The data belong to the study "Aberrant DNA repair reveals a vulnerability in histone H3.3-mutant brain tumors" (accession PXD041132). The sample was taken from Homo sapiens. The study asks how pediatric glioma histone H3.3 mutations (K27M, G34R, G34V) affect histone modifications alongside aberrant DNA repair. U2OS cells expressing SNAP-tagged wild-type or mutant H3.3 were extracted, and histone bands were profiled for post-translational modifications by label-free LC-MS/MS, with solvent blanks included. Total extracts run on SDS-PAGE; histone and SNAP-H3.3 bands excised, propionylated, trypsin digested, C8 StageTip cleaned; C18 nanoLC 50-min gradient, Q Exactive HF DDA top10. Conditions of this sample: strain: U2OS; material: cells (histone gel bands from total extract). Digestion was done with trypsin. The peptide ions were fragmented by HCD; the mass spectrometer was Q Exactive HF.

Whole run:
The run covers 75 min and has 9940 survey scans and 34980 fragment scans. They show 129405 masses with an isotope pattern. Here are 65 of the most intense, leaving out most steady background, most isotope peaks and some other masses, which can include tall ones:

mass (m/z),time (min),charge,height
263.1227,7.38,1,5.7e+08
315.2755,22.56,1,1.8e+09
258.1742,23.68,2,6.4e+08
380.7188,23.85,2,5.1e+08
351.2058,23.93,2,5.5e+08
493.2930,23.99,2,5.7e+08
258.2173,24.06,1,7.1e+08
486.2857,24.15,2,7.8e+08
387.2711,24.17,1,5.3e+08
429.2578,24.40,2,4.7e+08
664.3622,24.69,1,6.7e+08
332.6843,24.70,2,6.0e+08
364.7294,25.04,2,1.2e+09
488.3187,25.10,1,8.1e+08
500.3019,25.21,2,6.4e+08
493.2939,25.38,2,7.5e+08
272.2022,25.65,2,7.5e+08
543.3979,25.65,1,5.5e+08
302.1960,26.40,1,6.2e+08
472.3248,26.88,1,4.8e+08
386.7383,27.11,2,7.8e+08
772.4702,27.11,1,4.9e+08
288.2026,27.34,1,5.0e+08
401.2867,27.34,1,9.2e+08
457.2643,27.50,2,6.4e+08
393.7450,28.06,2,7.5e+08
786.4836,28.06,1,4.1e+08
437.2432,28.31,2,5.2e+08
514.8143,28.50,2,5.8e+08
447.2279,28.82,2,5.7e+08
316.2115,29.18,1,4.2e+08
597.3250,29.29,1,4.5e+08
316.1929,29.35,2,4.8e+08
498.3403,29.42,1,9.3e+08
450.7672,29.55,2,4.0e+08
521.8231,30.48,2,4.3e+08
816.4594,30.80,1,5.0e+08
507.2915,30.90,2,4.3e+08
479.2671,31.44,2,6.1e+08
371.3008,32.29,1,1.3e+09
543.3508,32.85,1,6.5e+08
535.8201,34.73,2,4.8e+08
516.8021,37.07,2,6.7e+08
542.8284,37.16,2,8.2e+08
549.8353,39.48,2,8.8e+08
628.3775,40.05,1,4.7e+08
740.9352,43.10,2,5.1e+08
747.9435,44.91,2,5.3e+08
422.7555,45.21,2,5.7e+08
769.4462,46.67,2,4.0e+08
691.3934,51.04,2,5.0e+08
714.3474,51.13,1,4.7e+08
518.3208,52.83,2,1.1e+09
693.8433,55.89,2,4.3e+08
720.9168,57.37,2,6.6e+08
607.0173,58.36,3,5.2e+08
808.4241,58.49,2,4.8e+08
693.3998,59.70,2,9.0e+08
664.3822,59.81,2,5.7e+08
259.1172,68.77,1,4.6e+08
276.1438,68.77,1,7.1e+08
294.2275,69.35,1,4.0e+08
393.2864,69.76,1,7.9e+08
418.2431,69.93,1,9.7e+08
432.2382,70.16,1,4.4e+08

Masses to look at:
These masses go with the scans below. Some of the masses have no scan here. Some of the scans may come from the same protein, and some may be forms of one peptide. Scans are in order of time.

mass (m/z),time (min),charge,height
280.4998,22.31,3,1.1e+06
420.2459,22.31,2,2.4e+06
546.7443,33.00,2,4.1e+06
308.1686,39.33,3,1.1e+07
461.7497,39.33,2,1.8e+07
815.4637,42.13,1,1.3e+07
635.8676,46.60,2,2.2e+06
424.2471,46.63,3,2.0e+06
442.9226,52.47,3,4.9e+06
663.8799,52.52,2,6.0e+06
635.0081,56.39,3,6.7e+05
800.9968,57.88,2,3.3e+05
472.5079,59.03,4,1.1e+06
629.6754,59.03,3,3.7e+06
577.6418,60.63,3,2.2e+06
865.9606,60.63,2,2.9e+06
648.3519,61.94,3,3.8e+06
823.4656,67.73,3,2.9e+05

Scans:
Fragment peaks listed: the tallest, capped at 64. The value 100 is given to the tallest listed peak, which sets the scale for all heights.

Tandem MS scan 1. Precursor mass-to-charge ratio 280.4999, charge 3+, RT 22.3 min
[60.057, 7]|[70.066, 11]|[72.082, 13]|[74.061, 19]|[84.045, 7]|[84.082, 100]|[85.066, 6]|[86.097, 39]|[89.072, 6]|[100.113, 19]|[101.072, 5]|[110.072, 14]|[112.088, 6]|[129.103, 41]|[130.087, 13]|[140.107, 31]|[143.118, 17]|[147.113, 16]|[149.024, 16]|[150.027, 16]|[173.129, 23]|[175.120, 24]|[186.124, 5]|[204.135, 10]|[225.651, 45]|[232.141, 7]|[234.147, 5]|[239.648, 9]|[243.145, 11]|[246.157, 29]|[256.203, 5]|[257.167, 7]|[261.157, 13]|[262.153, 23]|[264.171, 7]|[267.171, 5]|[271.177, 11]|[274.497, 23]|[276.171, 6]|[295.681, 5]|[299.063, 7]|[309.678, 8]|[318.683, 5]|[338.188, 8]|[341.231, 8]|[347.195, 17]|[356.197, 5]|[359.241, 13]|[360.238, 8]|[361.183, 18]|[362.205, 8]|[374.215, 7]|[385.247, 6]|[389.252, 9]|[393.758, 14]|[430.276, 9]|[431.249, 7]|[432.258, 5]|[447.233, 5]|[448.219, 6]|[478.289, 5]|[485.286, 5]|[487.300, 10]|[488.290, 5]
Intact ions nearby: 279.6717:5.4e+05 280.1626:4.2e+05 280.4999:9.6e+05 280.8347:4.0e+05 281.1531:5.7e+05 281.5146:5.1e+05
Explained peaks: y_1 = 147.11; y_1^2 = 74.06; y_2 = 204.14; y_3 = 261.16; y_4 = 362.21; b_2 = 341.23; b_3 = 478.29; b_3^2 = 239.65; b_5^2 = 318.68; b_6^2 = 347.20; y_1-H2O = 129.10; y_1-NH3 = 130.09; y_2-H2O = 186.12; y_3-H2O = 243.15; b_5-H2O^2 = 309.68; b_6-H2O^2 = 338.19; precursor-H2O^3 = 274.50; imm K-NH3 = 84.08; imm H = 110.07; imm R-NH3 = 112.09
Peptide: RK(+56.03)HTGGK
Match confidence: high
Source protein: Small ribosomal subunit protein uS8 (RPS15A, P62244)

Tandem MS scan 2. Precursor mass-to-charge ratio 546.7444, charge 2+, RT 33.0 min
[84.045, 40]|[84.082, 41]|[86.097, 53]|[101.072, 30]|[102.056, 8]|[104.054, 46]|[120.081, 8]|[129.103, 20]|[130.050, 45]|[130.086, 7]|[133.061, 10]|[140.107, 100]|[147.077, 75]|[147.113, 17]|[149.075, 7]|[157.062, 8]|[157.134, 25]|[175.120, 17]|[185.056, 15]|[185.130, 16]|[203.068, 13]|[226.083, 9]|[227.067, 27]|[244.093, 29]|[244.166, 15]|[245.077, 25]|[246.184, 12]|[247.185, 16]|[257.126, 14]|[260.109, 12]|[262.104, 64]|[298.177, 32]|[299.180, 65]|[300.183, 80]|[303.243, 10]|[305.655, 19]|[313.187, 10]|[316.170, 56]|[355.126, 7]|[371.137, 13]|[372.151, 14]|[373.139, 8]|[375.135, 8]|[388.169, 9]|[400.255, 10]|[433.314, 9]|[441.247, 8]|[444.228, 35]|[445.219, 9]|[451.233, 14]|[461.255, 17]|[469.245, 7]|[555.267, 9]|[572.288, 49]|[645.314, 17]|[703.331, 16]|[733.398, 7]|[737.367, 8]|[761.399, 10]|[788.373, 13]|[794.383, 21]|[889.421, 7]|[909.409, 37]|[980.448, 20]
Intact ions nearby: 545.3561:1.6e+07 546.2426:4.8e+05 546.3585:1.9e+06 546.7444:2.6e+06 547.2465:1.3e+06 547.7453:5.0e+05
Explained peaks: y_1 = 147.08; y_2 = 262.10; b_2 = 316.17; b_3 = 444.23; b_4 = 572.29; b_5 = 703.33; y_1-NH3 = 130.05; y_2-H2O = 244.09; y_2-NH3 = 245.08; y_3-H2O = 372.15; y_3-NH3 = 373.14; internal MQD = 375.14; internal QQM = 388.17; internal K(+56.03)QQ = 441.25; imm Q-NH3 = 84.05; imm Q = 101.07; imm M = 104.05
Peptide: MK(+56.03)QQMQDQ
Match confidence: high
Source protein: Septin-5 (SEPTIN5, Q99719)

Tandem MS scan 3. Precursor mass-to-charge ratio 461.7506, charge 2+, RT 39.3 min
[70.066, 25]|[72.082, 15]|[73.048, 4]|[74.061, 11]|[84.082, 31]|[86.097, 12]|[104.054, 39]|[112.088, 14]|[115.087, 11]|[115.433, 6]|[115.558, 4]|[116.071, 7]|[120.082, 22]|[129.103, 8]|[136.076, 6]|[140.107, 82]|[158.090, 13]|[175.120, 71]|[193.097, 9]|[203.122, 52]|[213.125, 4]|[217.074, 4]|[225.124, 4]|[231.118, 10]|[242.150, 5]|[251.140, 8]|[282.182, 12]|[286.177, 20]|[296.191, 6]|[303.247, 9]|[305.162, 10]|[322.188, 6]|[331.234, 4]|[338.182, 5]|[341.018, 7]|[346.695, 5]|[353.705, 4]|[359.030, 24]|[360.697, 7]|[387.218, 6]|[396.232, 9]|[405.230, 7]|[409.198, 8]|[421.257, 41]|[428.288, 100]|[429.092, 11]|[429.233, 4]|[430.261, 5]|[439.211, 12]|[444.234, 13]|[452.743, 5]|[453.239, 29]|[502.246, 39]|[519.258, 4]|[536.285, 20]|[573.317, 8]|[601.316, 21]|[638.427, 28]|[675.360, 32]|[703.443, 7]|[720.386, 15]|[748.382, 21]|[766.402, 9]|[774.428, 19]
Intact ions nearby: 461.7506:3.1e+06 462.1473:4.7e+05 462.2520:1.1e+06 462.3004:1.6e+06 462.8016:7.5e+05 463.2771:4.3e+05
Explained peaks: y_1 = 175.12; y_2 = 322.19; y_3 = 421.26; y_4 = 536.29; y_5^2 = 346.70; y_6^2 = 396.23; b_2 = 231.12; b_3 = 387.22; b_4 = 502.25; b_5 = 601.32; b_6 = 748.38; y_1-NH3 = 158.09; y_2-NH3 = 305.16; y_4-NH3 = 519.26; y_5-NH3 = 675.36; y_5-NH3^2 = 338.18; y_6-NH3 = 774.43; a_2 = 203.12; a_5 = 573.32; a_6 = 720.39; precursor-H2O^2 = 452.74; precursor-NH3^2 = 453.24; imm V = 72.08; imm M = 104.05; imm R-NH3 = 112.09; imm F = 120.08
Peptide: MVRDVFR
Match confidence: very high
Source protein: 26S proteasome regulatory subunit 6B (PSMC4, P43686)

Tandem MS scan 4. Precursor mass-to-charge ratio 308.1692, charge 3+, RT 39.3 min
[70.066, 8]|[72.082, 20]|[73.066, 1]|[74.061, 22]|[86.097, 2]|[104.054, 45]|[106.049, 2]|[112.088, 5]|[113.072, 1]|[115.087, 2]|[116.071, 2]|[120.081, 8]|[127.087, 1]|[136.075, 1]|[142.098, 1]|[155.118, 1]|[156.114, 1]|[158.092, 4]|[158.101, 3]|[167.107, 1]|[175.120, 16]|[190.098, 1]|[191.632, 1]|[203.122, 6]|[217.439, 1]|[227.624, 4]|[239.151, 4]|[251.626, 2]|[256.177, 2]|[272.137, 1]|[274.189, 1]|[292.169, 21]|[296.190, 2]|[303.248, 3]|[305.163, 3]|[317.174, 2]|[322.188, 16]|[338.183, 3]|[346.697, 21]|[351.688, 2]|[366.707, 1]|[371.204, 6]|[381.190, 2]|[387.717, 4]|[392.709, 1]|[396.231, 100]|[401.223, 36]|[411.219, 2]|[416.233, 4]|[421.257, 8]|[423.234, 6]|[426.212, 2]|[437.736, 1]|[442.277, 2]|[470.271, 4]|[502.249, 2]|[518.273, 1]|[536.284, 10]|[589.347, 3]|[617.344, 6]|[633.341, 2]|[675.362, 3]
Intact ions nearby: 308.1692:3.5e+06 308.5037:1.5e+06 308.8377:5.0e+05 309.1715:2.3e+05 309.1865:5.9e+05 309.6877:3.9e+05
Same neutral mass as scan 3, in a different charge state and at about the same time. Recurring here: scan 3's b_4, y_1, y_2, y_3, y_4, y_5^2 and y_6^2.
Explained peaks: y_1 = 175.12; y_2 = 322.19; y_3 = 421.26; y_4 = 536.28; y_5^2 = 346.70; y_6^2 = 396.23; b_4 = 502.25; b_4^2 = 251.63; y_1-NH3 = 158.09; y_2-NH3 = 305.16; y_4-H2O = 518.27; y_5-NH3 = 675.36; y_5-NH3^2 = 338.18; y_6-NH3^2 = 387.72; a_2 = 203.12; internal VR = 256.18; internal RD = 272.14; internal VRD = 371.20; internal VRDV = 470.27; imm V = 72.08; imm M = 104.05; imm R-NH3 = 112.09; imm F = 120.08
Peptide: MVRDVFR
Match confidence: very high
Source protein: 26S proteasome regulatory subunit 6B (PSMC4, P43686)

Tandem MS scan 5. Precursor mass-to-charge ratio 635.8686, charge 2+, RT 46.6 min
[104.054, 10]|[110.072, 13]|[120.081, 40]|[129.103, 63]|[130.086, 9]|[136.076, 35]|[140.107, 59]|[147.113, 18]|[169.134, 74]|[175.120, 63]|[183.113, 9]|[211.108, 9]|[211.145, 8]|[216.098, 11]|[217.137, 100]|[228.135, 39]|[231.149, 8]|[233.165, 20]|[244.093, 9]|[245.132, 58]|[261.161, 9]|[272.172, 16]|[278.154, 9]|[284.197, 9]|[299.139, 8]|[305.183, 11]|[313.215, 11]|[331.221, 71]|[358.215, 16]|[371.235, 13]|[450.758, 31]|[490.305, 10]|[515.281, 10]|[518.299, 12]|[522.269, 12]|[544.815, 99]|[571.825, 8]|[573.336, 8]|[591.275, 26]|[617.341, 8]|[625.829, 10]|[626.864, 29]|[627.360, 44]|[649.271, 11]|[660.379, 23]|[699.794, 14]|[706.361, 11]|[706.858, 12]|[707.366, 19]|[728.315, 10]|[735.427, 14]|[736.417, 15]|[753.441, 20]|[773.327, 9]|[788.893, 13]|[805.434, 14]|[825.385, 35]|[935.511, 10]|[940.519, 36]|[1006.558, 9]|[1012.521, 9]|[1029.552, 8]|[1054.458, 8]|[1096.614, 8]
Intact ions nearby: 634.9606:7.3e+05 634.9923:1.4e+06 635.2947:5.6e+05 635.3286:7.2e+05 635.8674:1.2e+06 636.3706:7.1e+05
Explained peaks: y_1 = 175.12; y_2 = 331.22; y_6 = 753.44; y_7^2 = 450.76; y_8 = 1029.55; y_8^2 = 515.28; y_9^2 = 571.83; b_3 = 371.24; b_4 = 518.30; b_8 = 940.52; b_9 = 1096.61; y_6-H2O = 735.43; y_6-NH3 = 736.42; y_8-NH3 = 1012.52; a_4 = 490.31; precursor-H2O^2 = 626.86; precursor-NH3^2 = 627.36; internal FPL = 358.22; imm F = 120.08
Peptide: KIEFPLPDRR
Match confidence: very high
Source protein: 26S proteasome regulatory subunit 6B (PSMC4, P43686)

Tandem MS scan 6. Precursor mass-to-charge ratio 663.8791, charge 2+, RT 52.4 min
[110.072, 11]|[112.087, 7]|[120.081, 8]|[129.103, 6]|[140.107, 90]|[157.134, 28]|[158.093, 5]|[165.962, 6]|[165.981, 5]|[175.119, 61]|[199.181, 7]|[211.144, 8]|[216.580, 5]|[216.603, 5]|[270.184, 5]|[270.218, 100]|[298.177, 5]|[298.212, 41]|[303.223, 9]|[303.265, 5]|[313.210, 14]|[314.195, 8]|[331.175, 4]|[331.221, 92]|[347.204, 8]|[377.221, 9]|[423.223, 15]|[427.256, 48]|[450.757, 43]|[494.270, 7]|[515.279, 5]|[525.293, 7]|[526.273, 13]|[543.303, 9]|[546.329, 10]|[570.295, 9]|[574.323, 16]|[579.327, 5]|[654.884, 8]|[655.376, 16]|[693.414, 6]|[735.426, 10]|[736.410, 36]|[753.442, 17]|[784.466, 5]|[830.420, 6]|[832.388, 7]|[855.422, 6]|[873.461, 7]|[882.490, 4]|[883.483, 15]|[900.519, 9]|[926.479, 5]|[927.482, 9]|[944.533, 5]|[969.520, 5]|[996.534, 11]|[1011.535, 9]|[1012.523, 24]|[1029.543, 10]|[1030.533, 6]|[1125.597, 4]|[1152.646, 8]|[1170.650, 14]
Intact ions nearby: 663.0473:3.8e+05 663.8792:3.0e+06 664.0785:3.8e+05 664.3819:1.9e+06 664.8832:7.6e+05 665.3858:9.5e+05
Compared with scan 5, the neutral mass is about 56.02 Da heavier. The peaks in common include that scan's y_1, y_2, y_6, y_7^2, y_8 and y_8^2. Moved by the same mass: that scan's b_3 to 427.26, b_4 to 574.32, b_8 to 996.53, b_9 to 1152.65.
Explained peaks: y_1 = 175.12; y_2 = 331.22; y_4 = 543.30; y_6 = 753.44; y_6^2 = 377.22; y_7 = 900.52; y_7^2 = 450.76; y_8 = 1029.54; y_8^2 = 515.28; b_2 = 298.21; b_3 = 427.26; b_4 = 574.32; b_6 = 784.47; b_8 = 996.53; b_9 = 1152.65; y_1-NH3 = 158.09; y_2-H2O = 313.21; y_2-NH3 = 314.20; y_4-H2O = 525.29; y_4-NH3 = 526.27; y_6-H2O = 735.43; y_6-NH3 = 736.41; y_7-H2O = 882.49; y_7-NH3 = 883.48; y_8-H2O = 1011.54; y_8-NH3 = 1012.52; y_9-NH3 = 1125.60; a_1 = 157.13; a_2 = 270.22; a_4 = 546.33; precursor-H2O^2 = 654.88; precursor-NH3^2 = 655.38; internal PL = 211.14; internal PLPD = 423.22; internal PLPDR = 579.33; imm R-NH3 = 112.09; imm F = 120.08
Peptide: K(+56.03)IEFPLPDRR
Match confidence: high
Source protein: 26S proteasome regulatory subunit 6B (PSMC4, P43686)

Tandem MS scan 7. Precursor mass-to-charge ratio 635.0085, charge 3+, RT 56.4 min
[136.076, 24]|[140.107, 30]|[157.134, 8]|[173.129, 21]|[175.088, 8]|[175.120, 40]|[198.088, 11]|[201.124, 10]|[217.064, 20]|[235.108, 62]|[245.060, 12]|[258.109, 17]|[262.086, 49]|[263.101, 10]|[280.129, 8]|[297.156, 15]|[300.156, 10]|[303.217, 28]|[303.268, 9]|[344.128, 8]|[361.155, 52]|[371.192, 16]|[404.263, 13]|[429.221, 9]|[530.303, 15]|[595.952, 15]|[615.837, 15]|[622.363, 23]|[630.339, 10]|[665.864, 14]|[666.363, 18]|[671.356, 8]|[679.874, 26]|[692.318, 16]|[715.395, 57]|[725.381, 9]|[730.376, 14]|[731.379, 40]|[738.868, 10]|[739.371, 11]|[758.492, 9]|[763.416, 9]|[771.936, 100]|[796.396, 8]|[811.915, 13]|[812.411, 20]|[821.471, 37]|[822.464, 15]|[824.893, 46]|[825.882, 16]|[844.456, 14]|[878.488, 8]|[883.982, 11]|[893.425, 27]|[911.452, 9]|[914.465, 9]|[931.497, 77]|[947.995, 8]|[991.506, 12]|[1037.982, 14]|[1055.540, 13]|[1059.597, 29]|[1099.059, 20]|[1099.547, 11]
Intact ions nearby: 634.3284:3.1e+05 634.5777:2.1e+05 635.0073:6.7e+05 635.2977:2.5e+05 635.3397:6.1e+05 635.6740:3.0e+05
Explained peaks: y_1 = 175.12; y_2 = 303.22; y_6 = 731.38; y_8 = 931.50; y_9 = 1059.60; y_9^2 = 530.30; y_11^2 = 622.36; y_12^2 = 679.87; y_13^2 = 715.40; y_14^2 = 771.94; y_15^2 = 821.47; y_16^2 = 878.49; b_2 = 262.09; b_3 = 361.16; y_8-NH3 = 914.47; y_12-NH3^2 = 671.36; y_14-NH3^2 = 763.42; b_2-CH4SO = 198.09; b_2-NH3 = 245.06; b_3-CH4SO = 297.16; b_3-NH3 = 344.13; internal SI-CO = 173.13; internal SI = 201.12; internal ADA = 258.11; internal LAD = 300.16; internal LADA = 371.19
Peptide: M(+15.99)NVLADALKSINNAEKR
Match confidence: very high
Source protein: Small ribosomal subunit protein uS8 (RPS15A, P62244)

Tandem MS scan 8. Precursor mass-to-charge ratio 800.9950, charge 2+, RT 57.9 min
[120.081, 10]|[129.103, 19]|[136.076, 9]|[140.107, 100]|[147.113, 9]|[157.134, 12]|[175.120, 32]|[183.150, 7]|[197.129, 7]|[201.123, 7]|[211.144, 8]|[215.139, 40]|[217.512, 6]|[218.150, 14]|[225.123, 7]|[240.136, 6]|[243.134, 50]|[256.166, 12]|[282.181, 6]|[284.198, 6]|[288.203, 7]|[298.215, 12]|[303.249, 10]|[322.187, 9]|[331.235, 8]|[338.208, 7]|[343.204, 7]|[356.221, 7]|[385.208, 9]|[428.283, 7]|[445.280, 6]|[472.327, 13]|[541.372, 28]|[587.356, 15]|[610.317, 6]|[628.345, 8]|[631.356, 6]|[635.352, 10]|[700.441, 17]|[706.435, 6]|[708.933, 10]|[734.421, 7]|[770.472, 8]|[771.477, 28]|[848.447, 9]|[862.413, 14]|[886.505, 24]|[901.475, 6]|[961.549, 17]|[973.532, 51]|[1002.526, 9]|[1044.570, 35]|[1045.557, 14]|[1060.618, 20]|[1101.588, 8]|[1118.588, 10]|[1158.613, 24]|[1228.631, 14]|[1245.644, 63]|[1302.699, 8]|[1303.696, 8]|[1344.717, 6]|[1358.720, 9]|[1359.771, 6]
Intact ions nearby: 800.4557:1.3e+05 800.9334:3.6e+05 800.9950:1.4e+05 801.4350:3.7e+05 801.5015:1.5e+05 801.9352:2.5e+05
Explained peaks: y_1 = 147.11; y_2 = 218.15; y_3 = 331.24; y_5 = 541.37; y_12^2 = 708.93; b_3 = 322.19; b_5 = 635.35; b_6 = 734.42; b_8 = 961.55; b_9 = 1060.62; y_1-H2O = 129.10; y_2-NH3 = 201.12; a_2 = 157.13
Peptide: ALHEK(+56.03)VNIVPLIAK
Match confidence: high
Source protein: Septin-5 (SEPTIN5, Q99719)

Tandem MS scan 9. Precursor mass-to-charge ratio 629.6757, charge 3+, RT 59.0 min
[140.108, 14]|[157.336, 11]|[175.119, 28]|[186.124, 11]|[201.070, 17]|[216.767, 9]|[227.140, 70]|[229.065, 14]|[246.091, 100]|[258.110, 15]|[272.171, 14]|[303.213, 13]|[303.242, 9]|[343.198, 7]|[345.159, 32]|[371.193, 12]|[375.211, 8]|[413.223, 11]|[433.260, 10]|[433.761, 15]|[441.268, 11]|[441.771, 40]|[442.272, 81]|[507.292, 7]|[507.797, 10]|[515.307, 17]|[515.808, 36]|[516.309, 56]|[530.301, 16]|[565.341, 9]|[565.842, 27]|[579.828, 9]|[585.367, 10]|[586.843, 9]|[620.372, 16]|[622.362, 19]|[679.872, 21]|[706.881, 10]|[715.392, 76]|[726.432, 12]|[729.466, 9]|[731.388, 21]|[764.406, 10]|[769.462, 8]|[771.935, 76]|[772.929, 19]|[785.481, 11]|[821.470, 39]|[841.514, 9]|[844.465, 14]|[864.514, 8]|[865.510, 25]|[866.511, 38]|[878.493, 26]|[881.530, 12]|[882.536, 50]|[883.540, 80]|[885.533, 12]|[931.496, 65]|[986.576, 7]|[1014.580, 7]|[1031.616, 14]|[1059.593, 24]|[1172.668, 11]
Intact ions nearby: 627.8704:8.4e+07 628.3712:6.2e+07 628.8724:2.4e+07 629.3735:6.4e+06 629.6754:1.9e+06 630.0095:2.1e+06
Against scan 7, the neutral mass is about 16.00 Da lighter. Shared peaks include scan 7's y_9, y_9^2, y_11^2, y_12^2, y_13^2, y_14^2, y_15^2 and y_16^2. Moved by the same mass: scan 7's b_2 to 246.09, b_3 to 345.16.
Explained peaks: y_1 = 175.12; y_2 = 303.21; y_6 = 731.39; y_7 = 844.47; y_8 = 931.50; y_9 = 1059.59; y_9^2 = 530.30; y_10 = 1172.67; y_10^2 = 586.84; y_11^2 = 622.36; y_12^2 = 679.87; y_13^2 = 715.39; y_14^2 = 771.94; y_15^2 = 821.47; y_16^2 = 878.49; b_2 = 246.09; b_3 = 345.16; y_13-NH3^2 = 706.88; b_2-NH3 = 229.07; internal ADA = 258.11; internal LADA = 371.19
Peptide: MNVLADALKSINNAEKR
Match confidence: very high
Source protein: Small ribosomal subunit protein uS8 (RPS15A, P62244)

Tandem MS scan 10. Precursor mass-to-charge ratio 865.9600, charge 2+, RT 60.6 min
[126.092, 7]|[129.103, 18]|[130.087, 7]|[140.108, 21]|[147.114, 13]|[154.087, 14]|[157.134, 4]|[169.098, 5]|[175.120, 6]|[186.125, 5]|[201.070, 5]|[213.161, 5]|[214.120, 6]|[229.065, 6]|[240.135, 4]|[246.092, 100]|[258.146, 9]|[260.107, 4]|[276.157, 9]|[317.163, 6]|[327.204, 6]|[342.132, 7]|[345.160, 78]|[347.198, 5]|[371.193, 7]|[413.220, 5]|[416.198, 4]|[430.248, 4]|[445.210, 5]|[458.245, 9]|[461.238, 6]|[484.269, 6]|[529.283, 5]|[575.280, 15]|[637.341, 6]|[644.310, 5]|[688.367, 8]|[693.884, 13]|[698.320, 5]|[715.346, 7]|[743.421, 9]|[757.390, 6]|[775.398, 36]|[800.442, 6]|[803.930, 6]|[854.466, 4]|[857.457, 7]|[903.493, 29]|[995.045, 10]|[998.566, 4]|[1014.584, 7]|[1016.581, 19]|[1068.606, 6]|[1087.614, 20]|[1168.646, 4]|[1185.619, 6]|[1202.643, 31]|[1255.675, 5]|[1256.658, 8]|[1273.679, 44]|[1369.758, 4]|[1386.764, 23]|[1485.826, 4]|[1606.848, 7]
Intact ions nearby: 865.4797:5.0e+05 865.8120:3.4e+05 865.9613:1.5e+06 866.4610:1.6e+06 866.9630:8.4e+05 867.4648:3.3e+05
Against scan 9, this peptide measures about 156.10 Da lighter. The peaks in common include scan 9's b_2 and b_3. Shifted by that mass: that scan's y_2 to 147.11 (y_1 here), y_6 to 575.28 (y_5 here), y_7 to 688.37 (y_6 here), y_8 to 775.40 (y_7 here), y_9 to 903.49 (y_8 here).
Explained peaks: y_1 = 147.11; y_2 = 276.16; y_3 = 347.20; y_4 = 461.24; y_5 = 575.28; y_6 = 688.37; y_7 = 775.40; y_8 = 903.49; y_9 = 1016.58; y_10 = 1087.61; y_11 = 1202.64; y_12 = 1273.68; y_12^2 = 637.34; y_13 = 1386.76; y_13^2 = 693.88; y_14 = 1485.83; y_14^2 = 743.42; y_15^2 = 800.44; b_2 = 246.09; b_3 = 345.16; b_4 = 458.25; b_5 = 529.28; b_6 = 644.31; b_7 = 715.35; y_1-H2O = 129.10; y_1-NH3 = 130.09; y_2-H2O = 258.15; y_7-H2O = 757.39; y_9-H2O = 998.57; y_11-NH3 = 1185.62; y_12-H2O = 1255.68; y_12-NH3 = 1256.66; b_2-NH3 = 229.07; b_7-NH3 = 698.32; a_3 = 317.16; a_4 = 430.25; precursor-NH3^2 = 857.46; internal NV-CO = 186.13; internal VL = 213.16; internal NV = 214.12; internal NVL = 327.20; internal LADA = 371.19
Peptide: MNVLADALKSINNAEK
Match confidence: very high
Source protein: Small ribosomal subunit protein uS8 (RPS15A, P62244)

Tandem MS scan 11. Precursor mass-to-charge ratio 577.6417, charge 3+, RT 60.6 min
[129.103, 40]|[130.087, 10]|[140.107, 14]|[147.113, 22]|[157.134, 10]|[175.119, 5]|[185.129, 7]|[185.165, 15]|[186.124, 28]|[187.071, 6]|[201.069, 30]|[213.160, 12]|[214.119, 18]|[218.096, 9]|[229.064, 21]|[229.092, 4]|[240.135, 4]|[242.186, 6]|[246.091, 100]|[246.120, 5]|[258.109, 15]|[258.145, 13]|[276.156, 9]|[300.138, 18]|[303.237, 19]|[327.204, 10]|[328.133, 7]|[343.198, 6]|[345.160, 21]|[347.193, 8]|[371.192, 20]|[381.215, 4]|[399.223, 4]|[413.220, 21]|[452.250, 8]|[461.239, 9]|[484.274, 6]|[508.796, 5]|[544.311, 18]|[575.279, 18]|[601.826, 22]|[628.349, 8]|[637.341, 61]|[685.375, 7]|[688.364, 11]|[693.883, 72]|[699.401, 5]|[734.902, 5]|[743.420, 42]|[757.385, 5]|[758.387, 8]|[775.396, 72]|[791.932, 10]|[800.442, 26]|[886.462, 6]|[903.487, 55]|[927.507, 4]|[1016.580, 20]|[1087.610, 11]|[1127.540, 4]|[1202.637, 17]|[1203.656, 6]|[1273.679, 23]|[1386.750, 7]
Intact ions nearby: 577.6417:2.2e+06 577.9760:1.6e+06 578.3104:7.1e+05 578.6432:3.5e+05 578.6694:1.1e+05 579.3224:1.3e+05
Same neutral mass as scan 10, in a different charge state and at about the same time. The peaks in common include scan 10's y_10, y_11, y_12, y_12^2, y_13, y_13^2, y_14^2 and y_15^2.
Explained peaks: y_1 = 147.11; y_2 = 276.16; y_3 = 347.19; y_4 = 461.24; y_5 = 575.28; y_6 = 688.36; y_7 = 775.40; y_8 = 903.49; y_8^2 = 452.25; y_9 = 1016.58; y_9^2 = 508.80; y_10 = 1087.61; y_10^2 = 544.31; y_11 = 1202.64; y_11^2 = 601.83; y_12 = 1273.68; y_12^2 = 637.34; y_13 = 1386.75; y_13^2 = 693.88; y_14^2 = 743.42; y_15^2 = 800.44; b_2 = 246.09; b_3 = 345.16; y_1-H2O = 129.10; y_1-NH3 = 130.09; y_2-H2O = 258.15; y_7-H2O = 757.39; y_8-NH3 = 886.46; y_13-NH3^2 = 685.38; y_14-NH3^2 = 734.90; y_15-NH3^2 = 791.93; b_2-NH3 = 229.06; b_3-NH3 = 328.13; a_2 = 218.10; internal LA-CO = 157.13; internal LA = 185.13; internal VL-CO = 185.17; internal NV-CO = 186.12; internal AD = 187.07; internal VL = 213.16; internal NV = 214.12; internal NN = 229.09; internal LK = 242.19; internal ADA = 258.11; internal NVL = 327.20; internal LADA = 371.19; internal VLAD = 399.22
Peptide: MNVLADALKSINNAEK
Match confidence: very high
Source protein: Small ribosomal subunit protein uS8 (RPS15A, P62244)

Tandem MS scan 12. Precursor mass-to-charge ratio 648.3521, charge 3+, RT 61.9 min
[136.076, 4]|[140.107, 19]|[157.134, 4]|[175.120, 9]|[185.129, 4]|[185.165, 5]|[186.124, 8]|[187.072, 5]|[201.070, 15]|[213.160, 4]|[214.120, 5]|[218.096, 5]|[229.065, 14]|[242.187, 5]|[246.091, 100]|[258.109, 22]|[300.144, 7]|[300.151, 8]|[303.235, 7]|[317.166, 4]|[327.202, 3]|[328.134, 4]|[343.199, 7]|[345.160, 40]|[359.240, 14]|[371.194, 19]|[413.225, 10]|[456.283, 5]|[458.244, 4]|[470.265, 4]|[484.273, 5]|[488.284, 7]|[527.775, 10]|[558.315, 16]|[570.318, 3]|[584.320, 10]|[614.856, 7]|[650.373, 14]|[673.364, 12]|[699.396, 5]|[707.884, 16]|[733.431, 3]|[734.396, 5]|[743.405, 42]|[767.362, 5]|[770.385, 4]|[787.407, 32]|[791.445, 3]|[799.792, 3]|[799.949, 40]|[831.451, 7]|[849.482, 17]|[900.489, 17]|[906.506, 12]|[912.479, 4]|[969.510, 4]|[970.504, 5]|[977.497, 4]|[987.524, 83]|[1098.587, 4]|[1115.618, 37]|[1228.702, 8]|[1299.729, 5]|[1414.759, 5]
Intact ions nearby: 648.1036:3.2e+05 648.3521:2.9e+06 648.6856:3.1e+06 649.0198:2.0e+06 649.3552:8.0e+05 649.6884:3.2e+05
Relative to scan 9, this peptide measures about 56.03 Da heavier. Shared peaks include scan 9's b_2, b_3 and y_1. Shifted by that mass: that scan's y_2 to 359.24, y_6 to 787.41, y_7 to 900.49, y_8 to 987.52, y_9 to 1115.62.
Explained peaks: y_1 = 175.12; y_2 = 359.24; y_3 = 488.28; y_5 = 673.36; y_6 = 787.41; y_7 = 900.49; y_8 = 987.52; y_9 = 1115.62; y_9^2 = 558.32; y_10 = 1228.70; y_10^2 = 614.86; y_11 = 1299.73; y_11^2 = 650.37; y_12 = 1414.76; y_12^2 = 707.88; y_13^2 = 743.41; y_14^2 = 799.95; y_15^2 = 849.48; y_16^2 = 906.51; b_2 = 246.09; b_3 = 345.16; b_4 = 458.24; y_6-NH3 = 770.39; y_8-H2O = 969.51; y_8-NH3 = 970.50; y_9-NH3 = 1098.59; y_13-H2O^2 = 734.40; b_2-NH3 = 229.07; b_3-NH3 = 328.13; a_2 = 218.10; a_3 = 317.17; internal LA-CO = 157.13; internal LA = 185.13; internal VL-CO = 185.17; internal NV-CO = 186.12; internal AD = 187.07; internal VL = 213.16; internal NV = 214.12; internal LK = 242.19; internal ADA = 258.11; internal NVL = 327.20; internal LADA = 371.19
Peptide: MNVLADALKSINNAEK(+56.03)R
Match confidence: high
Source protein: Small ribosomal subunit protein uS8 (RPS15A, P62244)

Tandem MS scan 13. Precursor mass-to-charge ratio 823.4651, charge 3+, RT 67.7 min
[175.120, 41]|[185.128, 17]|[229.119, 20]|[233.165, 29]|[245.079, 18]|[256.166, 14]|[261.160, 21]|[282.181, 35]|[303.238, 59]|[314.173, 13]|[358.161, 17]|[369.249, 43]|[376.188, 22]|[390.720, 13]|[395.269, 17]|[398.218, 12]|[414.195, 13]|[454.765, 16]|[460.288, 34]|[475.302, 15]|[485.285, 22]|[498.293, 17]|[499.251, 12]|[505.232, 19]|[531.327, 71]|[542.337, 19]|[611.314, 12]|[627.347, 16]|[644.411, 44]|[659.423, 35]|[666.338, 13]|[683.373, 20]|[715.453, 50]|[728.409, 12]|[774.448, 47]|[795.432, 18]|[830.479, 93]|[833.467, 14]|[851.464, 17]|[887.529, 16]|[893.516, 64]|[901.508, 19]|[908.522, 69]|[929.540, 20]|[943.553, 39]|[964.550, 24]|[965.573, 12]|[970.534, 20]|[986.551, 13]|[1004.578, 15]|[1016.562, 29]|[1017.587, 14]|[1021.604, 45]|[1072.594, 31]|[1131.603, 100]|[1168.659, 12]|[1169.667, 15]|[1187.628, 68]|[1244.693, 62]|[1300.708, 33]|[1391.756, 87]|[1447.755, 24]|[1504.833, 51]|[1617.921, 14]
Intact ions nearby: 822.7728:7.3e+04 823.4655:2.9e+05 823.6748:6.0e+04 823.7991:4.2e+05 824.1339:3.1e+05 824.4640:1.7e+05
Explained peaks: y_1 = 175.12; y_3 = 460.29; y_4 = 531.33; y_5 = 644.41; y_6 = 715.45; y_7 = 830.48; y_8 = 943.55; y_9 = 1072.59; y_10 = 1187.63; y_11 = 1300.71; y_12 = 1447.76; b_2 = 185.13; b_6 = 627.35; b_6^2 = 314.17; b_8 = 795.43; b_8^2 = 398.22; b_9 = 908.52; b_9^2 = 454.77; b_10 = 1021.60; b_11 = 1168.66; b_10-NH3 = 1004.58; internal AIA = 256.17; internal PAI = 282.18; internal IDE = 358.16; internal FID = 376.19; internal PAII = 395.27; internal FIDE = 505.23; internal PAIIF = 542.34; b_11 M+1 = 1169.67
Peptide: LAKENAPAIIFIDEIDAIATK(+56.03)R
Match confidence: high
Source protein: 26S proteasome regulatory subunit 6B (PSMC4, P43686)

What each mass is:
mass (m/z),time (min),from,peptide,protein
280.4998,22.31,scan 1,RK(+56.03)HTGGK,RPS15A
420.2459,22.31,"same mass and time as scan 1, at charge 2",RK(+56.03)HTGGK,RPS15A
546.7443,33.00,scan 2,MK(+56.03)QQMQDQ,SEPTIN5
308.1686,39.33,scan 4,MVRDVFR,PSMC4
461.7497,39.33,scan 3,MVRDVFR,PSMC4
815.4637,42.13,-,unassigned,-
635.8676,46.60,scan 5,KIEFPLPDRR,PSMC4
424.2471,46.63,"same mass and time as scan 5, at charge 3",KIEFPLPDRR,PSMC4
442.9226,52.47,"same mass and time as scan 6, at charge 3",K(+56.03)IEFPLPDRR,PSMC4
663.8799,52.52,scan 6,K(+56.03)IEFPLPDRR,PSMC4
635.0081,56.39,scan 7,M(+15.99)NVLADALKSINNAEKR,RPS15A
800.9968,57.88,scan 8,ALHEK(+56.03)VNIVPLIAK,SEPTIN5
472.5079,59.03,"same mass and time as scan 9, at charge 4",MNVLADALKSINNAEKR,RPS15A
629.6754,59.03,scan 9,MNVLADALKSINNAEKR,RPS15A
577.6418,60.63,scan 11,MNVLADALKSINNAEK,RPS15A
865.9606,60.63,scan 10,MNVLADALKSINNAEK,RPS15A
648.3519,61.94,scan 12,MNVLADALKSINNAEK(+56.03)R,RPS15A
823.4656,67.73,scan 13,LAKENAPAIIFIDEIDAIATK(+56.03)R,PSMC4

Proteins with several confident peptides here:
- Scans 1, 7, 9, 10, 11 and 12: 3 peptides of Small ribosomal subunit protein uS8 (RPS15A, P62244). These scans cover residues 4-20 and 118-124 of its 130 residues.
- Scans 2 and 8: 2 peptides of Septin-5 (SEPTIN5, Q99719). These scans cover residues 177-190 and 362-369 of its 369 residues.
- Scans 3, 4, 5, 6 and 13: 3 peptides of 26S proteasome regulatory subunit 6B (PSMC4, P43686). These scans cover residues 246-274 and 330-339 of its 418 residues.